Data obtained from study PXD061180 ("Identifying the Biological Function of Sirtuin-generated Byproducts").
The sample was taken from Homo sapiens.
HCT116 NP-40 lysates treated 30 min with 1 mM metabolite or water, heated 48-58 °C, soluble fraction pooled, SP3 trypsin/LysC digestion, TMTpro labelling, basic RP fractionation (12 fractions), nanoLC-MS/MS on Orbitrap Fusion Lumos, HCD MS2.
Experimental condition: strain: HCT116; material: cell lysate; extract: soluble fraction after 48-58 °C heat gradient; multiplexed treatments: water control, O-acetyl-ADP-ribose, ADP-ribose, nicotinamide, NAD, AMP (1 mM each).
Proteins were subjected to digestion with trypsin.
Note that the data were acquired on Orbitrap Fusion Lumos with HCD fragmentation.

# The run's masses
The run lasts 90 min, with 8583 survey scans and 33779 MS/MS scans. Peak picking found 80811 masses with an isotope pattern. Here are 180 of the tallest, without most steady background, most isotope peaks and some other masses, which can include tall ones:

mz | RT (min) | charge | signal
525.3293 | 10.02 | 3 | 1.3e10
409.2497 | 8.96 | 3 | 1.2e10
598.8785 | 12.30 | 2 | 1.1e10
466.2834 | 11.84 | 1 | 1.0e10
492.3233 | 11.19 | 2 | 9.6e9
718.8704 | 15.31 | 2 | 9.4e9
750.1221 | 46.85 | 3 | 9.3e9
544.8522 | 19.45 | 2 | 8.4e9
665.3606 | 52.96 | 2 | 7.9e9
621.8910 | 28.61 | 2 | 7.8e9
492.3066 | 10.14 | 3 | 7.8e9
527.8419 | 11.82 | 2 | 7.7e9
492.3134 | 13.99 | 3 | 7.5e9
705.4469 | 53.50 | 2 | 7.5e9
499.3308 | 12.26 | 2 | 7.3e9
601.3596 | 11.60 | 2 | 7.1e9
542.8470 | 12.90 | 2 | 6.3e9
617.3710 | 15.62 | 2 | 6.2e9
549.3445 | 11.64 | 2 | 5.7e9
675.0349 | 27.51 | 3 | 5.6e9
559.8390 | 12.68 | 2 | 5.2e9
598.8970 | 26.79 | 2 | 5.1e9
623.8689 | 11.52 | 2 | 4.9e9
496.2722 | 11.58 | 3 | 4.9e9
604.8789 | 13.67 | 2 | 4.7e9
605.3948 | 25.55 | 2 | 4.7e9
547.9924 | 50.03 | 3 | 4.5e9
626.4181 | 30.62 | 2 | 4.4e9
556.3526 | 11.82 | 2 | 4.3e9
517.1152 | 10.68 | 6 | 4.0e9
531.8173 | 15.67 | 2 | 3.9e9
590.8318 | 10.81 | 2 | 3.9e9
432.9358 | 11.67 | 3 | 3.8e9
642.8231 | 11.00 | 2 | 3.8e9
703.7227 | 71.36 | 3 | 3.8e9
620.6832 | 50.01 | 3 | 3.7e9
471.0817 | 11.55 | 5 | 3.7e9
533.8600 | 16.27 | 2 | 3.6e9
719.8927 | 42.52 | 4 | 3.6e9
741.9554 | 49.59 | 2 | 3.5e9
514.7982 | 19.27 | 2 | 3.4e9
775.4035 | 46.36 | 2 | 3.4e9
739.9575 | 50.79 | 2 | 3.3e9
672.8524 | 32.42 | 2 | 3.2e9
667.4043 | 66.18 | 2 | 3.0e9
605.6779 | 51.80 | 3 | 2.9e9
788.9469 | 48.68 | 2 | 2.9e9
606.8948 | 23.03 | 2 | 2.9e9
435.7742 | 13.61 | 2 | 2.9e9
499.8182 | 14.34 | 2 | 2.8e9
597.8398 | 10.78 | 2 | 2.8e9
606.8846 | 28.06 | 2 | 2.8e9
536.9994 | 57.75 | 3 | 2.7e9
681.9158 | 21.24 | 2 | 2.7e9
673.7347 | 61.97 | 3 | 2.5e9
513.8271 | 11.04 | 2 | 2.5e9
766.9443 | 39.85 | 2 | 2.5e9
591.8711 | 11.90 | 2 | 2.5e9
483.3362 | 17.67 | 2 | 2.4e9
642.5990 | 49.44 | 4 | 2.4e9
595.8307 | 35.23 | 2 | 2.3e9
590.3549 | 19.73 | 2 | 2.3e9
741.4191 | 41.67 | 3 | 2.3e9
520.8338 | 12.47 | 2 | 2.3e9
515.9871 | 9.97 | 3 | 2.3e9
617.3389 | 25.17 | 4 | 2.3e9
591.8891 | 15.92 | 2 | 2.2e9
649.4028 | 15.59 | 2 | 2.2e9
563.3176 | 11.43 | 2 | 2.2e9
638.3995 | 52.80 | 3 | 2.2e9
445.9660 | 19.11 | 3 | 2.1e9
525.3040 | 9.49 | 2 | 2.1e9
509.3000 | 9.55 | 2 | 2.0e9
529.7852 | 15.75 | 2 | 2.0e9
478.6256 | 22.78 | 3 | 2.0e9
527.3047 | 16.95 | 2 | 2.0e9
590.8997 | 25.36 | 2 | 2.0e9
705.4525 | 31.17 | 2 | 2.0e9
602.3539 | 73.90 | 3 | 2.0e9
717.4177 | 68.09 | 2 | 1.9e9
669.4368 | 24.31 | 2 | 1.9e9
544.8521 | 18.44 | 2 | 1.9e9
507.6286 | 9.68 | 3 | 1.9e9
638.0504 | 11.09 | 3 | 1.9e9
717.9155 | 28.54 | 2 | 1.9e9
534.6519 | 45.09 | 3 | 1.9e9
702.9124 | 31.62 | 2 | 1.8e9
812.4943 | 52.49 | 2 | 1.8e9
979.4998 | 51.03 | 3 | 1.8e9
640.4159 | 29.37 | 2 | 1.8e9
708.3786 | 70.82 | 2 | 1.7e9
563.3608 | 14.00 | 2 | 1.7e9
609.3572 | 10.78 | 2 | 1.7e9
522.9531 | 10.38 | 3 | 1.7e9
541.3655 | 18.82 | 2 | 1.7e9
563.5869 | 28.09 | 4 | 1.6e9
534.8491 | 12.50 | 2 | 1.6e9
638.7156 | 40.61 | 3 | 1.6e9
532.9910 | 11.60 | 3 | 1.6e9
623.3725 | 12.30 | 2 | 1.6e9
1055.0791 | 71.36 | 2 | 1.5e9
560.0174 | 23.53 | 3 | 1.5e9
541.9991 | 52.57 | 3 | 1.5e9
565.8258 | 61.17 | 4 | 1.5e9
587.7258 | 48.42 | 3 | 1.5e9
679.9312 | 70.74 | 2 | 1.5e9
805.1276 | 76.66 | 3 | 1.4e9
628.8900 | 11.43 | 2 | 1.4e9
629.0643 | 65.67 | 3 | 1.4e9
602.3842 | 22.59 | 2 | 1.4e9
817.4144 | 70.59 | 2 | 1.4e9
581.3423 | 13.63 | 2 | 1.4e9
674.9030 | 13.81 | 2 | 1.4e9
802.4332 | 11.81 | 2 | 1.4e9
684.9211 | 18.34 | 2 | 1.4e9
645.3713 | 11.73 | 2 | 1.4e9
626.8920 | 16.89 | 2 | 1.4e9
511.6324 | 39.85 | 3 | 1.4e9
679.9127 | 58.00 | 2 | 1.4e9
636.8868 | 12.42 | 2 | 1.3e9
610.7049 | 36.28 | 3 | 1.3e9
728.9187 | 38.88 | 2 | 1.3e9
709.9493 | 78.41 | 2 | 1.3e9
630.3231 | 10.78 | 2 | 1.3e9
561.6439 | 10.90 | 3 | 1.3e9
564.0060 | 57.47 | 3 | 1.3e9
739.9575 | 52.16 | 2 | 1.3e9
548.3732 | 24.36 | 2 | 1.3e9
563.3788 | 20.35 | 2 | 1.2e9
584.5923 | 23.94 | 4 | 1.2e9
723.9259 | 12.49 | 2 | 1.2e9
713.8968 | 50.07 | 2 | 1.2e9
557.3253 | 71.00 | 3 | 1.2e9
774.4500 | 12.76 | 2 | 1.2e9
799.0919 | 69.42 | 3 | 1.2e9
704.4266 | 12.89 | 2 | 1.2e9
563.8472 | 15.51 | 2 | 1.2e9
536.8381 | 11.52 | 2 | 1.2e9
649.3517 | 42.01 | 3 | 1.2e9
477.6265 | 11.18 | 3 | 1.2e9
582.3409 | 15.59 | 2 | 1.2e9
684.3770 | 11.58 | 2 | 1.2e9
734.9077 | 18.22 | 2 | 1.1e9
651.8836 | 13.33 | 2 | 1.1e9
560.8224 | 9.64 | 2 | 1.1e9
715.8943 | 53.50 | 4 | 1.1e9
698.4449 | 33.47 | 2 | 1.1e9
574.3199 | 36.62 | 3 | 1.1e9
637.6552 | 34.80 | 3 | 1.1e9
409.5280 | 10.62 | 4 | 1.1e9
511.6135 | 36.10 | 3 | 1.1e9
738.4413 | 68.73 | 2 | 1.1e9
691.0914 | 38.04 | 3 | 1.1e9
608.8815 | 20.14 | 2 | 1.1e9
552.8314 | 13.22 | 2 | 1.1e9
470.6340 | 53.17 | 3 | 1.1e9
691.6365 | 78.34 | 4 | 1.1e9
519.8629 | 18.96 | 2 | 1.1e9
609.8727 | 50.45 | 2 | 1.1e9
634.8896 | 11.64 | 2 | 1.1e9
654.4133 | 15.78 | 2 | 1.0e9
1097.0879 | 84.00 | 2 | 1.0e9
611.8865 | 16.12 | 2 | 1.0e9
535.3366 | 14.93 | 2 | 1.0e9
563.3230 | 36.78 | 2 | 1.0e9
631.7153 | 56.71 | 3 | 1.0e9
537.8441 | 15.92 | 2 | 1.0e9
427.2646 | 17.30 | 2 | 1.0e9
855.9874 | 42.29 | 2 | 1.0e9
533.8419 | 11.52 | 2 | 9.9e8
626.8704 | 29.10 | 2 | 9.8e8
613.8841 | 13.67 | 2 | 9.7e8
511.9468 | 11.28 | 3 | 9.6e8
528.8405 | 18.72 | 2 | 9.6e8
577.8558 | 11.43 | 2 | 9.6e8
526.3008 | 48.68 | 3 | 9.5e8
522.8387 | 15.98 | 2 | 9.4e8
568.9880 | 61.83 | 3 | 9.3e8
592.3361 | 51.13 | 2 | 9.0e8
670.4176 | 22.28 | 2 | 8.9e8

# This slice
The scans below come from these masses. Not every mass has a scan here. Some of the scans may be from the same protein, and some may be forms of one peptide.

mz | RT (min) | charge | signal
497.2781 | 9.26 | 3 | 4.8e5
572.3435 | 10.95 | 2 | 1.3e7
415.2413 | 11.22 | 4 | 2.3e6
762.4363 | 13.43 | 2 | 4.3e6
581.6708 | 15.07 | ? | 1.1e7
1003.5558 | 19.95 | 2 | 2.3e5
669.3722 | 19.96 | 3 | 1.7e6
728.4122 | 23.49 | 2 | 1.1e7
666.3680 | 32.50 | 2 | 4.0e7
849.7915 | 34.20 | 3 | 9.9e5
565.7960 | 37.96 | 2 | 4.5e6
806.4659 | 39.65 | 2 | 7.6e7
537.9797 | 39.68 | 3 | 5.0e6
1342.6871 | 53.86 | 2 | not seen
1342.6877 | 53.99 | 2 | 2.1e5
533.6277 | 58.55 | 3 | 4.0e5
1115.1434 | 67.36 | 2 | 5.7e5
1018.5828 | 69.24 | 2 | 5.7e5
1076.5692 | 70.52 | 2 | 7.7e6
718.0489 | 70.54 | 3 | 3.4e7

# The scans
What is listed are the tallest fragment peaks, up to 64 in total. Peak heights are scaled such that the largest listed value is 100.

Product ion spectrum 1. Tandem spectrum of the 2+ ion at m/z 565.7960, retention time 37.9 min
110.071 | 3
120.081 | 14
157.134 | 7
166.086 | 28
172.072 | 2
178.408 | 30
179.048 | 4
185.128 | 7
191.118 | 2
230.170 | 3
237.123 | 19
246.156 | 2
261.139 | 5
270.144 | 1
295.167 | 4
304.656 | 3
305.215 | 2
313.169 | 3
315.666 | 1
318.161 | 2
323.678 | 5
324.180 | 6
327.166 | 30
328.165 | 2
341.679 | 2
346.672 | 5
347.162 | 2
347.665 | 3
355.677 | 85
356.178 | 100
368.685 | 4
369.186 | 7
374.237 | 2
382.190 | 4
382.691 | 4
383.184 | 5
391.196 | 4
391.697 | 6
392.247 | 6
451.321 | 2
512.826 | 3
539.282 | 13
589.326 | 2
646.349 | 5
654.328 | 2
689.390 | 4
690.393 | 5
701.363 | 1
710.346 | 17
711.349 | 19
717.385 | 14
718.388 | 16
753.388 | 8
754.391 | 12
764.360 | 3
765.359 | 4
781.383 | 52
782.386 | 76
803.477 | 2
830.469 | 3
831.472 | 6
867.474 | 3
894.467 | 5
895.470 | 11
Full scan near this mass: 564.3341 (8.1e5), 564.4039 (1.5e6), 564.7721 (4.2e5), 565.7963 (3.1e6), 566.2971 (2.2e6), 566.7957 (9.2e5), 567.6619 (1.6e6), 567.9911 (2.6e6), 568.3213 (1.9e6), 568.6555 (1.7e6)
Annotation: 166.09 [y1 +F]; 237.12 [y2 +A]; 392.25 [b1 +(tmtpro)-S]; 539.28 [b2 +M(ox)]; 710.35 [b4 +NG]; 781.38 [b5 +A]; 894.47 [b6 +L]; 589.33 [b3-CH4SO]; 646.35 [b4-CH4SO]; 717.39 [b5-CH4SO]; 764.36 [b5-NH3]; 830.47 [b6-CH4SO]; 753.39 [a5]; 120.08 [Imm-F]; 305.22 [tag ion]
Leading candidate: (tmtpro)-SM(ox)NGALAF
Confidence in the match: 99%
Runners-up: n/a
Protein: Eukaryotic translation initiation factor 3 subunit B (EIF3B, P55884)

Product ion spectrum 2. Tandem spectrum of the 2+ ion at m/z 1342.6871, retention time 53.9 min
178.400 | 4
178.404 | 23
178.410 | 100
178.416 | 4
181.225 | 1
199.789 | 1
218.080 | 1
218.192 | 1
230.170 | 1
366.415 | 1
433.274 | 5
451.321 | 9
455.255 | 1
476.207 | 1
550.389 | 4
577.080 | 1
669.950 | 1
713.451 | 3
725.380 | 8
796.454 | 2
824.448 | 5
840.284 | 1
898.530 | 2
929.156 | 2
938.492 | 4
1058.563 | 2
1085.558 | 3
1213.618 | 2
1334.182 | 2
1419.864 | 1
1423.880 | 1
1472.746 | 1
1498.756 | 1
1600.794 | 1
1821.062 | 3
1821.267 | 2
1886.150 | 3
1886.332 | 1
Annotation: 451.32 [y1 +K(tmtpro)]; 550.39 [y2 +V]; 713.45 [y3 +Y]; 898.53 [y6 +GGA]; 1058.56 [y7 +C(cam)]; 433.27 [b1 +(tmtpro)-Q]; 725.38 [b3 +YE]; 824.45 [b4 +V]; 938.49 [b5 +N]; 1085.56 [b6 +F]; 1213.62 [b7 +Q]; 796.45 [a4]; 1334.18 [p-NH3++]
Leading candidate: (tmtpro)-QYEVNFQNGIEC(cam)GGAYVK(tmtpro)
Confidence in the match: 99%
Runners-up: n/a
Protein: Calnexin (CANX, P27824)

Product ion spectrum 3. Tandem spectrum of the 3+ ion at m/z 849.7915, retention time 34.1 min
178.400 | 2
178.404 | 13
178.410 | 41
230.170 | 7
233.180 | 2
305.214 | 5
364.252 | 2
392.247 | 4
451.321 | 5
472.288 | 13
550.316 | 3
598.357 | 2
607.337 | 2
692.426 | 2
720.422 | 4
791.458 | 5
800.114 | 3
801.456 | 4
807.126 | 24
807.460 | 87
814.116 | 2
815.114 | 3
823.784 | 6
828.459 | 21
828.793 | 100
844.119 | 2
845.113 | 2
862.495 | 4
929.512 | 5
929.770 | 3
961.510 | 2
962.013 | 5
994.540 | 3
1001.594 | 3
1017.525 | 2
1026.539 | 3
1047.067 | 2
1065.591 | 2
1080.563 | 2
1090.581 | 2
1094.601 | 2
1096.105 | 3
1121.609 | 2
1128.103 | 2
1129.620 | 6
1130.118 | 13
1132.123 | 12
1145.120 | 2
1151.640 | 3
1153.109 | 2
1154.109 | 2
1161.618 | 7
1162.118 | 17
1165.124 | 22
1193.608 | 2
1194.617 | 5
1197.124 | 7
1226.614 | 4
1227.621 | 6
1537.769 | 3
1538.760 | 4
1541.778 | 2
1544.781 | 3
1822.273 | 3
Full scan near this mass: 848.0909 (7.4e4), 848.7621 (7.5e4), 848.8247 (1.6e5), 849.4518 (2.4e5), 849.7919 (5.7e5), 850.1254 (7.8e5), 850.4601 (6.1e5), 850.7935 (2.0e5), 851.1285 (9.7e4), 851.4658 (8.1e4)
Annotation: 451.32 [y1 +K(tmtpro)]; 598.36 [y2 +M(ox)]; 1065.59 [y6]; 392.25 [b1 +(tmtpro)-S]; 550.32 [b3 +GT]; 607.34 [b4 +G]; 720.42 [b5 +I]; 791.46 [b6 +A]; 862.50 [b7 +A]; 1080.56 [b9 +MS]; 1001.59 [y6-CH4SO]; 962.01 [y14-H2O++]; 1161.62 [b10-H2O]; 364.25 [a1]; 692.43 [a5]; 828.46 [p-CH4SO+++]; 844.12 [p-NH3+++]; 305.21 [tag ion]
Leading candidate: (tmtpro)-SGTGIAAMSVM(ox)RPEQIM(ox)K(tmtpro)
Confidence in the match: 85%
Runners-up: n/a
Protein: V-type proton ATPase 16 kDa proteolipid subunit c (ATP6V0C, P27449)

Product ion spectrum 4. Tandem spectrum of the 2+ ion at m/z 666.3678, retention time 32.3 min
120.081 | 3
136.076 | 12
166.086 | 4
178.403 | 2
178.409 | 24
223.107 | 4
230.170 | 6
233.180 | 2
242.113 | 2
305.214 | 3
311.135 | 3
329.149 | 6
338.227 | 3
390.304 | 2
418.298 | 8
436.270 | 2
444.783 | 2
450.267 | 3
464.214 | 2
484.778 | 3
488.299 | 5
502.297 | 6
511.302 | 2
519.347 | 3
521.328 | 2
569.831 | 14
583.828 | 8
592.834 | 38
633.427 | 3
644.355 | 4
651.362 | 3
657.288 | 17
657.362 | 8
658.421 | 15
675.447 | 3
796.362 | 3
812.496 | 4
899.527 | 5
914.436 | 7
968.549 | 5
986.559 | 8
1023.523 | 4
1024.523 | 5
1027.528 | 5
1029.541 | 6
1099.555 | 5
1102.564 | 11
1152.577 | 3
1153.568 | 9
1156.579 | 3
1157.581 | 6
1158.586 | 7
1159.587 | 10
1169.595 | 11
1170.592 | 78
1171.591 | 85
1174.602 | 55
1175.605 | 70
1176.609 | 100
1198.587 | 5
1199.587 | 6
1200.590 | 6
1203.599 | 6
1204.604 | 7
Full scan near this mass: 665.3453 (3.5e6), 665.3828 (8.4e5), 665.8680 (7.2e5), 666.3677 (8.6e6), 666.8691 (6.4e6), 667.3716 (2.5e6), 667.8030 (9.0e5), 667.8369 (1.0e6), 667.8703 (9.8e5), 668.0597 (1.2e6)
Annotation: 166.09 [y1 +F]; 329.15 [y2 +Y]; 657.29 [y6]; 914.44 [y8 +TR]; 418.30 [b1 +(tmtpro)-L]; 519.35 [b2 +T]; 675.45 [b3 +R]; 502.30 [b7++]; 583.83 [b8++ +Y]; 796.36 [y7-NH3]; 658.42 [b3-NH3]; 812.50 [b5-NH3]; 899.53 [b6-NH3]; 450.27 [b6-NH3++]; 986.56 [b7-NH3]; 390.30 [a1]; 657.36 [p-H2O++]; 120.08 [Imm-F]; 136.08 [Imm-Y]; 305.21 [tag ion]
Leading candidate: (tmtpro)-LTRPGSSYF
Confidence in the match: 98%
Runners-up: n/a
Protein: DnaJ homolog subfamily C member 8 (DNAJC8, O75937)

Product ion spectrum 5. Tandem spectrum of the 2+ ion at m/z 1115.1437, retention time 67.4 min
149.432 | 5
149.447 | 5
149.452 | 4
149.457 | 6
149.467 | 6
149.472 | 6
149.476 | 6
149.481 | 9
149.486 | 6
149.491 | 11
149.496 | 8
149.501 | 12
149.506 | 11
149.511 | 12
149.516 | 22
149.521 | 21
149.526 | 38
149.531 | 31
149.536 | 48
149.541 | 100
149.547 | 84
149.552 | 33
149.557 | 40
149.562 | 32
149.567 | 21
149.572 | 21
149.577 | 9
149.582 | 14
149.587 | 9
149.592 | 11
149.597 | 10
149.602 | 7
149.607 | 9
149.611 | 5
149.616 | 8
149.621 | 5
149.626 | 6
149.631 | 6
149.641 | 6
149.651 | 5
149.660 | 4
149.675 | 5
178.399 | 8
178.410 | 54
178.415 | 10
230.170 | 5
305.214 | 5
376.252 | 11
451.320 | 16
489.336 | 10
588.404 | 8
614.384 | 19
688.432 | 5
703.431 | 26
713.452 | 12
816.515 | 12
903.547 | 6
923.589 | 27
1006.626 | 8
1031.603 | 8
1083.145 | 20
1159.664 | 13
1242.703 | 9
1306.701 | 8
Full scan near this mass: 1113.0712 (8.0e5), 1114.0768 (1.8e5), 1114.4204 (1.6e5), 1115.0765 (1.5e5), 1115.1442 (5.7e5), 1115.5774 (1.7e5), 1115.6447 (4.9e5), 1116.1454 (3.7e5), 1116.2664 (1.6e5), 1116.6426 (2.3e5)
Annotation: 451.32 [y1 +K(tmtpro)]; 614.38 [y2 +Y]; 713.45 [y3 +V]; 923.59 [y5 +PI]; 376.25 [b1 +(tmtpro)-A]; 489.34 [b2 +L]; 588.40 [b3 +V]; 703.43 [b4 +D]; 816.52 [b5 +I]; 903.55 [b6 +S]; 1031.60 [b7 +Q]; 1159.66 [b8 +Q]; 1306.70 [b9 +M(ox)]; 1006.63 [y6-CH4SO]; 1242.70 [b9-CH4SO]; 1083.15 [p-CH4SO++]; 305.21 [tag ion]
Leading candidate: (tmtpro)-ALVDISQQM(ox)PIVYK(tmtpro)
Confidence in the match: 99%
Runners-up: n/a
Protein: Attractin (ATRN, O75882)

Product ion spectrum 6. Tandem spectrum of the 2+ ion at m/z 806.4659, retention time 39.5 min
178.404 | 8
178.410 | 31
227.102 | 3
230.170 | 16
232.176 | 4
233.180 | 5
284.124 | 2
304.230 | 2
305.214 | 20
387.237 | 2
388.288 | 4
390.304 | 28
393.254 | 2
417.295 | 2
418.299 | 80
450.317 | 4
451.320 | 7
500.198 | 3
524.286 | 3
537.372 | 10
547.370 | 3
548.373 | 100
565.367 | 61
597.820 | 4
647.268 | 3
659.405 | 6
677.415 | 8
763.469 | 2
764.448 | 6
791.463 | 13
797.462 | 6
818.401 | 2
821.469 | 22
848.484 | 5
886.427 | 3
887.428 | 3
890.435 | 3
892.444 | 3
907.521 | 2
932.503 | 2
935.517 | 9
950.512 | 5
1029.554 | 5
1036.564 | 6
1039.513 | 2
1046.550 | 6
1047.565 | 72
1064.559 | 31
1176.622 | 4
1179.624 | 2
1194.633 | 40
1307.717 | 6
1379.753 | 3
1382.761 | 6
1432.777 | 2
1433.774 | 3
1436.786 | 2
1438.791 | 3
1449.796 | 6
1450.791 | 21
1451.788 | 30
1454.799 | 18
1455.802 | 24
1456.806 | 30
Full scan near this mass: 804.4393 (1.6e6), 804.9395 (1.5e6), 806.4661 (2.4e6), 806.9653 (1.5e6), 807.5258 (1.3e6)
Annotation: 451.32 [y1 +K(tmtpro)]; 548.37 [y2 +P]; 677.42 [y3 +E]; 764.45 [y4 +S]; 821.47 [y5 +G]; 950.51 [y6 +E]; 1047.57 [y7 +P]; 524.29 [y7++]; 1194.63 [y8 +F]; 597.82 [y8++]; 418.30 [b1 +(tmtpro)-I]; 565.37 [b2 +F]; 791.46 [b4 +PE]; 848.48 [b5 +G]; 935.52 [b6 +S]; 1064.56 [b7 +E]; 659.41 [y3-H2O]; 932.50 [y6-H2O]; 1029.55 [y7-H2O]; 1176.62 [y8-H2O]; 1046.55 [b7-H2O]; 390.30 [a1]; 537.37 [a2]; 763.47 [a4]; 907.52 [a6]; 1036.56 [a7]; 797.46 [p-H2O++]; 227.10 [PE internal]; 284.12 [PEG internal]; 500.20 [PEGSE internal]; 305.21 [tag ion]
Leading candidate: (tmtpro)-IFPEGSEPK(tmtpro)
Confidence in the match: 99%
Runners-up: n/a
Protein: Ubiquitin thioesterase OTUB1 (OTUB1, Q96FW1)

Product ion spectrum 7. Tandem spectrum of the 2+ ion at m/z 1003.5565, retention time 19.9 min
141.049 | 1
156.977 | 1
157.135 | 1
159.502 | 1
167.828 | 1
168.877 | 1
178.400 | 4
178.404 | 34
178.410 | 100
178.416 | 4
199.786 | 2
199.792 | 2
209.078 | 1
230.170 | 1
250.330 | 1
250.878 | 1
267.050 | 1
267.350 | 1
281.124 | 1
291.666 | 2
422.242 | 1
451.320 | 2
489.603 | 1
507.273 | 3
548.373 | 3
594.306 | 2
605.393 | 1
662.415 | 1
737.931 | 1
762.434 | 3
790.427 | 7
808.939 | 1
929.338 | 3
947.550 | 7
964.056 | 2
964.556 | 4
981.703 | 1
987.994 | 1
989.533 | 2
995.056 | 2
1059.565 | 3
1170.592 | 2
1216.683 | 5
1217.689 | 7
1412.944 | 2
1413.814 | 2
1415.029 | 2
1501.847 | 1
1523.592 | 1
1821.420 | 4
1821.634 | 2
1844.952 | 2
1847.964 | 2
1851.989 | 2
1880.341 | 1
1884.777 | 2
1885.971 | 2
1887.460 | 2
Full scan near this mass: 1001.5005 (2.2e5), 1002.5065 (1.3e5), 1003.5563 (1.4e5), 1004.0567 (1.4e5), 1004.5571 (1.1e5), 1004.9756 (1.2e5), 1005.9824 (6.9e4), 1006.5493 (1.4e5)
Annotation: 451.32 [y1 +K(tmtpro)]; 548.37 [y2 +P]; 605.39 [y3 +G]; 662.42 [y4 +G]; 947.55 [y7 +PTS]; 1216.68 [y10 +PTA]; 507.27 [b2 +(tmtpro)-SD]; 594.31 [b3 +S]; 790.43 [b5 +PV]; 1059.57 [b8 +PTA]; 762.43 [a5]; 1217.69 [y10 isotope]
Leading candidate: (tmtpro)-SDSPVPTAPTSGGPK(tmtpro)
Confidence in the match: 90%
Runners-up: n/a
Protein: N(6)-adenosine-methyltransferase catalytic subunit METTL3 (METTL3, Q86U44)

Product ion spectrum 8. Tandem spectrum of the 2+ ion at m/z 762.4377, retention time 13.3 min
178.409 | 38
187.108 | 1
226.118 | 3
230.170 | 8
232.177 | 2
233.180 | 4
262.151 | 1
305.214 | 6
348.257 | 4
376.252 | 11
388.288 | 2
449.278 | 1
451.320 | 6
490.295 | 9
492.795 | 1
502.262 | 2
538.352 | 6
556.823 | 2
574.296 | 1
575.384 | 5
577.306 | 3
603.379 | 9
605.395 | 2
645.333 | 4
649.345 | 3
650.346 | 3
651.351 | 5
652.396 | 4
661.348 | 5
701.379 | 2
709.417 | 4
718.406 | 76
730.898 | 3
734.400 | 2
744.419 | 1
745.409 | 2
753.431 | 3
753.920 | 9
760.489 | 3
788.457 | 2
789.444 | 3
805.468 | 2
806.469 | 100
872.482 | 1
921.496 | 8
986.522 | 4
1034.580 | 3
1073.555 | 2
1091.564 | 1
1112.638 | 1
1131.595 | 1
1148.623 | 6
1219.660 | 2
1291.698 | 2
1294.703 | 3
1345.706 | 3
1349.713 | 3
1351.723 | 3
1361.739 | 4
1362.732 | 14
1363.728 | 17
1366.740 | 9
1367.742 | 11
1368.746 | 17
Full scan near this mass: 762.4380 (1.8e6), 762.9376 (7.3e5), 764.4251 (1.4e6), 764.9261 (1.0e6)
Annotation: 451.32 [y1 +K(tmtpro)]; 538.35 [y2 +S]; 652.40 [y3 +N]; 709.42 [y4 +G]; 806.47 [y5 +P]; 921.50 [y6 +D]; 1034.58 [y7 +L]; 1148.62 [y8 +N]; 376.25 [b1 +(tmtpro)-A]; 490.30 [b2 +N]; 603.38 [b3 +L]; 718.41 [b4 +D]; 872.48 [b6 +PG]; 986.52 [b7 +N]; 1073.56 [b8 +S]; 788.46 [y5-H2O]; 789.44 [y5-NH3]; 1131.60 [y8-NH3]; 701.38 [b4-NH3]; 348.26 [a1]; 575.38 [a3]; 753.43 [p-H2O++]; 753.92 [p-NH3++]; 305.21 [tag ion]
Leading candidate: (tmtpro)-ANLDPGNSK(tmtpro)
Confidence in the match: 99%
Runners-up: n/a
Protein: Protein FAM83B (FAM83B, Q5T0W9)

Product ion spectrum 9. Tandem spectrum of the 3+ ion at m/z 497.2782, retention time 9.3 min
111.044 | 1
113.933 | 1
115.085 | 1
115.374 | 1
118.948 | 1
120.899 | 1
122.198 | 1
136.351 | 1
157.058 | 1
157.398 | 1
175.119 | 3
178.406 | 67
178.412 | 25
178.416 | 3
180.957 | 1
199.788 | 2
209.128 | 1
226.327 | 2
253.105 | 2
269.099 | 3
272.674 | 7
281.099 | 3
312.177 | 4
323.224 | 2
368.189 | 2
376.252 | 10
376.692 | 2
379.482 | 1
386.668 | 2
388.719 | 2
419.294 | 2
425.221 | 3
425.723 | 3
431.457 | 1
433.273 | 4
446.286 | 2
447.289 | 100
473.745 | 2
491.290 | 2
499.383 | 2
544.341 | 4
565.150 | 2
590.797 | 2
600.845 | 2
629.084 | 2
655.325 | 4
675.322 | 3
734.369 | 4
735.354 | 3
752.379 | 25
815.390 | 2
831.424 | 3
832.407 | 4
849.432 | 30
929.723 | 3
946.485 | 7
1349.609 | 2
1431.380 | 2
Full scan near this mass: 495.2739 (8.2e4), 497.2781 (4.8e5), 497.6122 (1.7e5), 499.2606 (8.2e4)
Annotation: 175.12 [y1 +R]; 312.18 [y2 +H]; 655.33 [y5 +TQN]; 752.38 [y6 +P]; 376.69 [y6++]; 849.43 [y7 +P]; 425.22 [y7++]; 946.49 [y8 +P]; 473.75 [y8++]; 376.25 [b1 +(tmtpro)-A]; 447.29 [b2 +A]; 544.34 [b3 +P]; 734.37 [y6-H2O]; 735.35 [y6-NH3]; 831.42 [y7-H2O]; 832.41 [y7-NH3]; 419.29 [a2]; 675.32 [PPTQNH internal]; 425.72 [y7++ isotope]
Leading candidate: (tmtpro)-AAPPPPTQNHR
Confidence in the match: 99%
Runners-up: n/a
Protein: F-BAR and double SH3 domains protein 2 (FCHSD2, O94868)

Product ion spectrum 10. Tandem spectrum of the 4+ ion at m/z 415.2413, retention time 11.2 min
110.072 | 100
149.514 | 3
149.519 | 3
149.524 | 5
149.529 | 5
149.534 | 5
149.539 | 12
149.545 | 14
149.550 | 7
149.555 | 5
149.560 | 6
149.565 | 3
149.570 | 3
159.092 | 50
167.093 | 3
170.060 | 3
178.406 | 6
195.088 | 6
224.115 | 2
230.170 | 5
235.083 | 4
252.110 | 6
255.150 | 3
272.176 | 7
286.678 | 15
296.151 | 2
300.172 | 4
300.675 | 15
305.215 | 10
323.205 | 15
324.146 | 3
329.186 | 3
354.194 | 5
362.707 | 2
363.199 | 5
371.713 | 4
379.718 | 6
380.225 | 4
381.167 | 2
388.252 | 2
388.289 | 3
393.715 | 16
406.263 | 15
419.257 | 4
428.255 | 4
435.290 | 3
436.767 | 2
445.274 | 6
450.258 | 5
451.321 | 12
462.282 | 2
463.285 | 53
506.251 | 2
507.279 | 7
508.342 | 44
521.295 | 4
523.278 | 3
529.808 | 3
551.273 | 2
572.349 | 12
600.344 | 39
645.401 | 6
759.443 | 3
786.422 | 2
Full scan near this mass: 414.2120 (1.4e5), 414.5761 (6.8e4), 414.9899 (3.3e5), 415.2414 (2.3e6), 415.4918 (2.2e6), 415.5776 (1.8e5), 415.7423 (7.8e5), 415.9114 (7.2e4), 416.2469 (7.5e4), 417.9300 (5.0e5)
Annotation: 451.32 [y1 +K(tmtpro)]; 508.34 [y2 +G]; 645.40 [y3 +H]; 323.21 [y3++]; 759.44 [y4 +N]; 380.23 [y4++]; 436.77 [y5++ +L]; 529.81 [y6++ +W]; 406.26 [b1 +(tmtpro)-T]; 463.29 [b2 +G]; 600.34 [b3 +H]; 300.68 [b3++]; 786.42 [b4 +W]; 393.72 [b4++]; 450.26 [b5++ +L]; 507.28 [b6++ +N]; 371.71 [y4-NH3++]; 428.26 [y5-NH3++]; 521.30 [y6-NH3++]; 445.27 [b2-H2O]; 435.29 [a2]; 572.35 [a3]; 167.09 [GH-CO internal]; 195.09 [GH internal]; 224.12 [NH-CO internal]; 252.11 [NH internal]; 272.18 [WL-CO internal]; 296.15 [HW-CO internal]; 300.17 [WL internal]; 324.15 [HW internal]; 381.17 [GHW internal]; 551.27 [HWLN internal]; 110.07 [Imm-H]; 159.09 [Imm-W]; 305.22 [tag ion]
Leading candidate: (tmtpro)-TGHWLNHGK(tmtpro)
Confidence in the match: 99%
Runners-up: n/a
Protein: N(6)-adenosine-methyltransferase catalytic subunit METTL3 (METTL3, Q86U44)

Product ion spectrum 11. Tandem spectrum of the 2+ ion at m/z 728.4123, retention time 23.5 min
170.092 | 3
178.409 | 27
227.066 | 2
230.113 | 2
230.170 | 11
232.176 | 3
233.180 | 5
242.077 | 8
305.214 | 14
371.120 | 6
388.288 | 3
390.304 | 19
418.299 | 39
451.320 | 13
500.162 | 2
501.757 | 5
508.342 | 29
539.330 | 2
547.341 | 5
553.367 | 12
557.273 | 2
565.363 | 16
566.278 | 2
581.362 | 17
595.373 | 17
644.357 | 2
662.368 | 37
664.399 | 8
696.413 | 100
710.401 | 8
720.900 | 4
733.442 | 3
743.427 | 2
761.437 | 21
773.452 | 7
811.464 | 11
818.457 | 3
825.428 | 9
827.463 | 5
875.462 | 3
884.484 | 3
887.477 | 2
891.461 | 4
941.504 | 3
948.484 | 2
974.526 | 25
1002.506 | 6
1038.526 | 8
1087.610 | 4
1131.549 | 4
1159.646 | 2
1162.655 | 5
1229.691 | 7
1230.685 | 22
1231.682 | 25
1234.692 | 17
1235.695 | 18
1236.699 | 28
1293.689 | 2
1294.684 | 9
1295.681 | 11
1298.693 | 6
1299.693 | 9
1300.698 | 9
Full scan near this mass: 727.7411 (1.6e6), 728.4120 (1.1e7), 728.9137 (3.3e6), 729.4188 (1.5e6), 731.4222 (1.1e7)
Annotation: 451.32 [y1 +K(tmtpro)]; 508.34 [y2 +G]; 565.36 [y3 +G]; 875.46 [y5 +M(ox)Y]; 1038.53 [y6 +Y]; 418.30 [b1 +(tmtpro)-I]; 581.36 [b2 +Y]; 891.46 [b4 +M(ox)Y]; 948.48 [b5 +G]; 811.46 [y5-CH4SO]; 974.53 [y6-CH4SO]; 664.40 [b3-CH4SO]; 827.46 [b4-CH4SO]; 884.48 [b5-CH4SO]; 941.50 [b6-CH4SO]; 390.30 [a1]; 553.37 [a2]; 696.41 [p-CH4SO++]; 305.21 [tag ion]
Leading candidate: (tmtpro)-IYM(ox)YGGK(tmtpro)
Confidence in the match: 98%
Runners-up: n/a
Protein: Attractin (ATRN, O75882)

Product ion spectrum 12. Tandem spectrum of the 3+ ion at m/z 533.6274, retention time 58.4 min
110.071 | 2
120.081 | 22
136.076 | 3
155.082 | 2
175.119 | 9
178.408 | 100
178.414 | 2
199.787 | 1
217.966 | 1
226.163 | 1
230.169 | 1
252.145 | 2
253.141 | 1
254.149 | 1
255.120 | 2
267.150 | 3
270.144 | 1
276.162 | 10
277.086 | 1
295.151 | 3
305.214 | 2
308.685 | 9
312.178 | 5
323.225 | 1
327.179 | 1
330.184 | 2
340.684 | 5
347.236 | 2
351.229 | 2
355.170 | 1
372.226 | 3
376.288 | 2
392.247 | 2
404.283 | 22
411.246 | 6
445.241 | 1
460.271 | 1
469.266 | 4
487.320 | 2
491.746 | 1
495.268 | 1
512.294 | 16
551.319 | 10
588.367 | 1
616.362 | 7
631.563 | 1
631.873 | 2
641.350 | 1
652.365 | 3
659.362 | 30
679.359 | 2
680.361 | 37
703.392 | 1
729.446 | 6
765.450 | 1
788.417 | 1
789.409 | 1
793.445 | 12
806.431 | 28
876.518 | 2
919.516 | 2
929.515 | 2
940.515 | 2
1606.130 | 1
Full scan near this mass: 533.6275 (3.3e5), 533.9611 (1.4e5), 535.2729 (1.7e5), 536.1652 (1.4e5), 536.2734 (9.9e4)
Annotation: 175.12 [y1 +R]; 312.18 [y2 +H]; 411.25 [y3 +V]; 512.29 [y4 +T]; 659.36 [y5 +F]; 330.18 [y5++]; 806.43 [y6 +F]; 919.52 [y7 +L]; 404.28 [b1 +(tmtpro)-V]; 551.32 [b2 +M(ox)]; 680.36 [b3 +E]; 793.45 [b4 +L]; 940.52 [b5 +F]; 295.15 [y2-NH3]; 495.27 [y4-NH3]; 641.35 [y5-H2O]; 788.42 [y6-H2O]; 789.41 [y6-NH3]; 487.32 [b2-CH4SO]; 616.36 [b3-CH4SO]; 729.45 [b4-CH4SO]; 876.52 [b5-CH4SO]; 376.29 [a1]; 652.37 [a3]; 765.45 [a4]; 277.09 [M(ox)E internal]; 110.07 [Imm-H]; 120.08 [Imm-F]; 305.21 [tag ion]
Leading candidate: (tmtpro)-VM(ox)ELFFTVHR
Confidence in the match: 99%
Runners-up: n/a
Protein: Exportin-4 (XPO4, Q9C0E2)

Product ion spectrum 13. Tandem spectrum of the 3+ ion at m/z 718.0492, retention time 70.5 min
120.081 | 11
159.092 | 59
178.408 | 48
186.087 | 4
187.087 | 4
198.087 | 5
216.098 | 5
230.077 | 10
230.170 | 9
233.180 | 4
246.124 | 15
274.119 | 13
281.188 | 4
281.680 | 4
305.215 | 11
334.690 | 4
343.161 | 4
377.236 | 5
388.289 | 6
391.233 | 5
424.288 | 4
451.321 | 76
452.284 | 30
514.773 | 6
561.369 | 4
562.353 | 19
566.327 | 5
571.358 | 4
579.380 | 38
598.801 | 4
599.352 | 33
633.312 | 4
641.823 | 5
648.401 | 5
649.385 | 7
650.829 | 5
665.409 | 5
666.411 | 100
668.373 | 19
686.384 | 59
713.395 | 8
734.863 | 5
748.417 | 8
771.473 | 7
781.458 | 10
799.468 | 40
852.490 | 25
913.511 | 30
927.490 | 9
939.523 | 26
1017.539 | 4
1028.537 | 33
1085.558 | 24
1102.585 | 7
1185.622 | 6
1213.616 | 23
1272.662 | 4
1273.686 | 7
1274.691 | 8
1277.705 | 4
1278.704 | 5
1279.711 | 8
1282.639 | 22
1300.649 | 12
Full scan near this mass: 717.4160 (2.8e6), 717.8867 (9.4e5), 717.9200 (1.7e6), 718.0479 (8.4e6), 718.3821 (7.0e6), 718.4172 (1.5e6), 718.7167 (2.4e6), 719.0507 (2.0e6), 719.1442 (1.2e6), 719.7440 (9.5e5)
Annotation: 451.32 [y1 +K(tmtpro)]; 579.38 [y2 +Q]; 666.41 [y3 +S]; 852.49 [y4 +W]; 939.52 [y5 +S]; 452.28 [b1 +(tmtpro)-F]; 599.35 [b2 +F]; 686.38 [b3 +S]; 799.47 [b4 +L]; 913.51 [b5 +N]; 1028.54 [b6 +D]; 1085.56 [b7 +G]; 1213.62 [b8 +Q]; 1300.65 [b9 +S]; 561.37 [y2-H2O]; 562.35 [y2-NH3]; 281.68 [y2-NH3++]; 648.40 [y3-H2O]; 649.39 [y3-NH3]; 668.37 [b3-H2O]; 781.46 [b4-H2O]; 1282.64 [b9-H2O]; 424.29 [a1]; 571.36 [a2]; 771.47 [a4]; 1185.62 [a8]; 1272.66 [a9]; 186.09 [GQ internal]; 198.09 [QS-H2O internal]; 216.10 [QS internal]; 230.08 [ND internal]; 246.12 [SW-CO internal]; 274.12 [SW internal]; 343.16 [LND internal]; 120.08 [Imm-F]; 159.09 [Imm-W]; 305.22 [tag ion]
Leading candidate: (tmtpro)-FFSLNDGQSWSQK(tmtpro)
Confidence in the match: 99%
Runners-up: n/a
Protein: Nuclear receptor coactivator 3 (NCOA3, Q9Y6Q9)

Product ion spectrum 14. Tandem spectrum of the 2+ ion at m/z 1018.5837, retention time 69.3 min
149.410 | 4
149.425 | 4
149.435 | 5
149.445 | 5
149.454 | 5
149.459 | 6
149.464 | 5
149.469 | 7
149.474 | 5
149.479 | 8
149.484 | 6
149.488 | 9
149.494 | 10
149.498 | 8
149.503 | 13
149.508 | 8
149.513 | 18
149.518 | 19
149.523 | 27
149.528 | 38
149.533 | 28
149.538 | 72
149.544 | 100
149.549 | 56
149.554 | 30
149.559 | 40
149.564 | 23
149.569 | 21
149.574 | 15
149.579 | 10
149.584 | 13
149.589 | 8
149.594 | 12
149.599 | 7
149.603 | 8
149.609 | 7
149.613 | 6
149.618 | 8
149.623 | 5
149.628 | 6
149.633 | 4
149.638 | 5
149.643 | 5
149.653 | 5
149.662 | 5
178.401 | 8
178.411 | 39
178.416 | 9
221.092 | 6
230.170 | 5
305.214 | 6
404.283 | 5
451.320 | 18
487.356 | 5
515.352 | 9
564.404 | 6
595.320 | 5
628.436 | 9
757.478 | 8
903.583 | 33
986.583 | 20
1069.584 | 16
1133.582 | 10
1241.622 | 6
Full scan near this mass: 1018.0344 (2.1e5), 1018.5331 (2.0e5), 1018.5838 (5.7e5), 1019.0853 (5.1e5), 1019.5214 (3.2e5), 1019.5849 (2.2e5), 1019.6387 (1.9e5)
Annotation: 451.32 [y1 +K(tmtpro)]; 564.40 [y2 +L]; 903.58 [y5 +PEL]; 515.35 [b2 +(tmtpro)-PL]; 628.44 [b3 +L]; 757.48 [b4 +E]; 1133.58 [b7 +M(ox)ND]; 1069.58 [b7-CH4SO]; 487.36 [a2]; 986.58 [p-CH4SO++]; 305.21 [tag ion]
Leading candidate: (tmtpro)-PLLEM(ox)NDPELLK(tmtpro)
Confidence in the match: 75%
Runners-up: n/a
Protein: Ribosome-releasing factor 2, mitochondrial (GFM2, Q969S9), if the peptide is right

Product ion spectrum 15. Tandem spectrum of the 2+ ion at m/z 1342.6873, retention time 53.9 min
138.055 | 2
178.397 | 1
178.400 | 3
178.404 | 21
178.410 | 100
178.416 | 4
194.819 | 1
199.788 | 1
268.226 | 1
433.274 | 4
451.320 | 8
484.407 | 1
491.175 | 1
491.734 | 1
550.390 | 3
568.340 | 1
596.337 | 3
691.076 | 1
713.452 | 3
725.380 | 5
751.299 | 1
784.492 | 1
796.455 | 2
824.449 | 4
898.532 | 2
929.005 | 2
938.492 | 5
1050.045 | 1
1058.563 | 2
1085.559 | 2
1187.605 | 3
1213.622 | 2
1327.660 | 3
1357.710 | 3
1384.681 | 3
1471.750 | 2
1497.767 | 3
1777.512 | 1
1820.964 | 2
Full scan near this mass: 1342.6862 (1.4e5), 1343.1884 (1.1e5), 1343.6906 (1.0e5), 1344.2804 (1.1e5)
The same precursor as scan 2 and at about the same time. Shared peaks include scan 2's b5, b6, b7, y1, y2, y3, y6 and y7.
Annotation: 451.32 [y1 +K(tmtpro)]; 550.39 [y2 +V]; 713.45 [y3 +Y]; 784.49 [y4 +A]; 898.53 [y6 +GG]; 1058.56 [y7 +C(cam)]; 1187.61 [y8 +E]; 1357.71 [y10 +GI]; 1471.75 [y11 +N]; 433.27 [b1 +(tmtpro)-Q]; 596.34 [b2 +Y]; 725.38 [b3 +E]; 824.45 [b4 +V]; 938.49 [b5 +N]; 1085.56 [b6 +F]; 1213.62 [b7 +Q]; 1327.66 [b8 +N]; 1384.68 [b9 +G]; 1497.77 [b10 +I]; 568.34 [a2]; 796.46 [a4]
Leading candidate: (tmtpro)-QYEVNFQNGIEC(cam)GGAYVK(tmtpro)
Confidence in the match: 99%
Runners-up: n/a
Protein: Calnexin (CANX, P27824)

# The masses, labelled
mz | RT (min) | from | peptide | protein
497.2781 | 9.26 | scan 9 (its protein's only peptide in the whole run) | (tmtpro)-AAPPPPTQNHR | FCHSD2 (rests on one peptide)
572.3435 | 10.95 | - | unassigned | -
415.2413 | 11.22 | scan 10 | (tmtpro)-TGHWLNHGK(tmtpro) | METTL3
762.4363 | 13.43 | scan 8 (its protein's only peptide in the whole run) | (tmtpro)-ANLDPGNSK(tmtpro) | FAM83B (rests on one peptide)
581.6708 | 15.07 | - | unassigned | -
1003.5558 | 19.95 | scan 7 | (tmtpro)-SDSPVPTAPTSGGPK(tmtpro) | METTL3
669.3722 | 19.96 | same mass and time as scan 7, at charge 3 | (tmtpro)-SDSPVPTAPTSGGPK(tmtpro) | METTL3
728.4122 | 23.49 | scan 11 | (tmtpro)-IYM(ox)YGGK(tmtpro) | ATRN
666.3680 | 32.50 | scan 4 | (tmtpro)-LTRPGSSYF | DNAJC8
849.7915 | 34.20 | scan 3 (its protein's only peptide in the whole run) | (tmtpro)-SGTGIAAMSVM(ox)RPEQIM(ox)K(tmtpro) | ATP6V0C (rests on one peptide)
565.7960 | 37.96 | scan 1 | (tmtpro)-SM(ox)NGALAF | EIF3B
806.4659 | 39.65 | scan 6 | (tmtpro)-IFPEGSEPK(tmtpro) | OTUB1
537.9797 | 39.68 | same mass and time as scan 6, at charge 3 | (tmtpro)-IFPEGSEPK(tmtpro) | OTUB1
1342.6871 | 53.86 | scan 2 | (tmtpro)-QYEVNFQNGIEC(cam)GGAYVK(tmtpro) | CANX
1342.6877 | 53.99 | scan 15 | (tmtpro)-QYEVNFQNGIEC(cam)GGAYVK(tmtpro) | CANX
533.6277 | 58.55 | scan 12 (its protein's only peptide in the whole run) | (tmtpro)-VM(ox)ELFFTVHR | XPO4 (rests on one peptide)
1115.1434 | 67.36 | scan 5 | (tmtpro)-ALVDISQQM(ox)PIVYK(tmtpro) | ATRN
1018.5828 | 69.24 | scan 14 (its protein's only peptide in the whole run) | (tmtpro)-PLLEM(ox)NDPELLK(tmtpro) (uncertain) | GFM2, if the peptide is right (rests on one peptide)
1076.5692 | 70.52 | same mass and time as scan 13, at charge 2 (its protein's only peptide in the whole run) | (tmtpro)-FFSLNDGQSWSQK(tmtpro) | NCOA3 (rests on one peptide)
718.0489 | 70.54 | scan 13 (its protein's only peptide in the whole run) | (tmtpro)-FFSLNDGQSWSQK(tmtpro) | NCOA3 (rests on one peptide)

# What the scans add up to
- Scans 5 and 11: 2 peptides of Attractin (ATRN, O75882). These scans cover residues 404-410 and 1395-1408 of its 1429 residues.
- Scans 7 and 10: 2 peptides of N(6)-adenosine-methyltransferase catalytic subunit METTL3 (METTL3, Q86U44). These scans cover residues 48-62 and 472-480 of its 580 residues.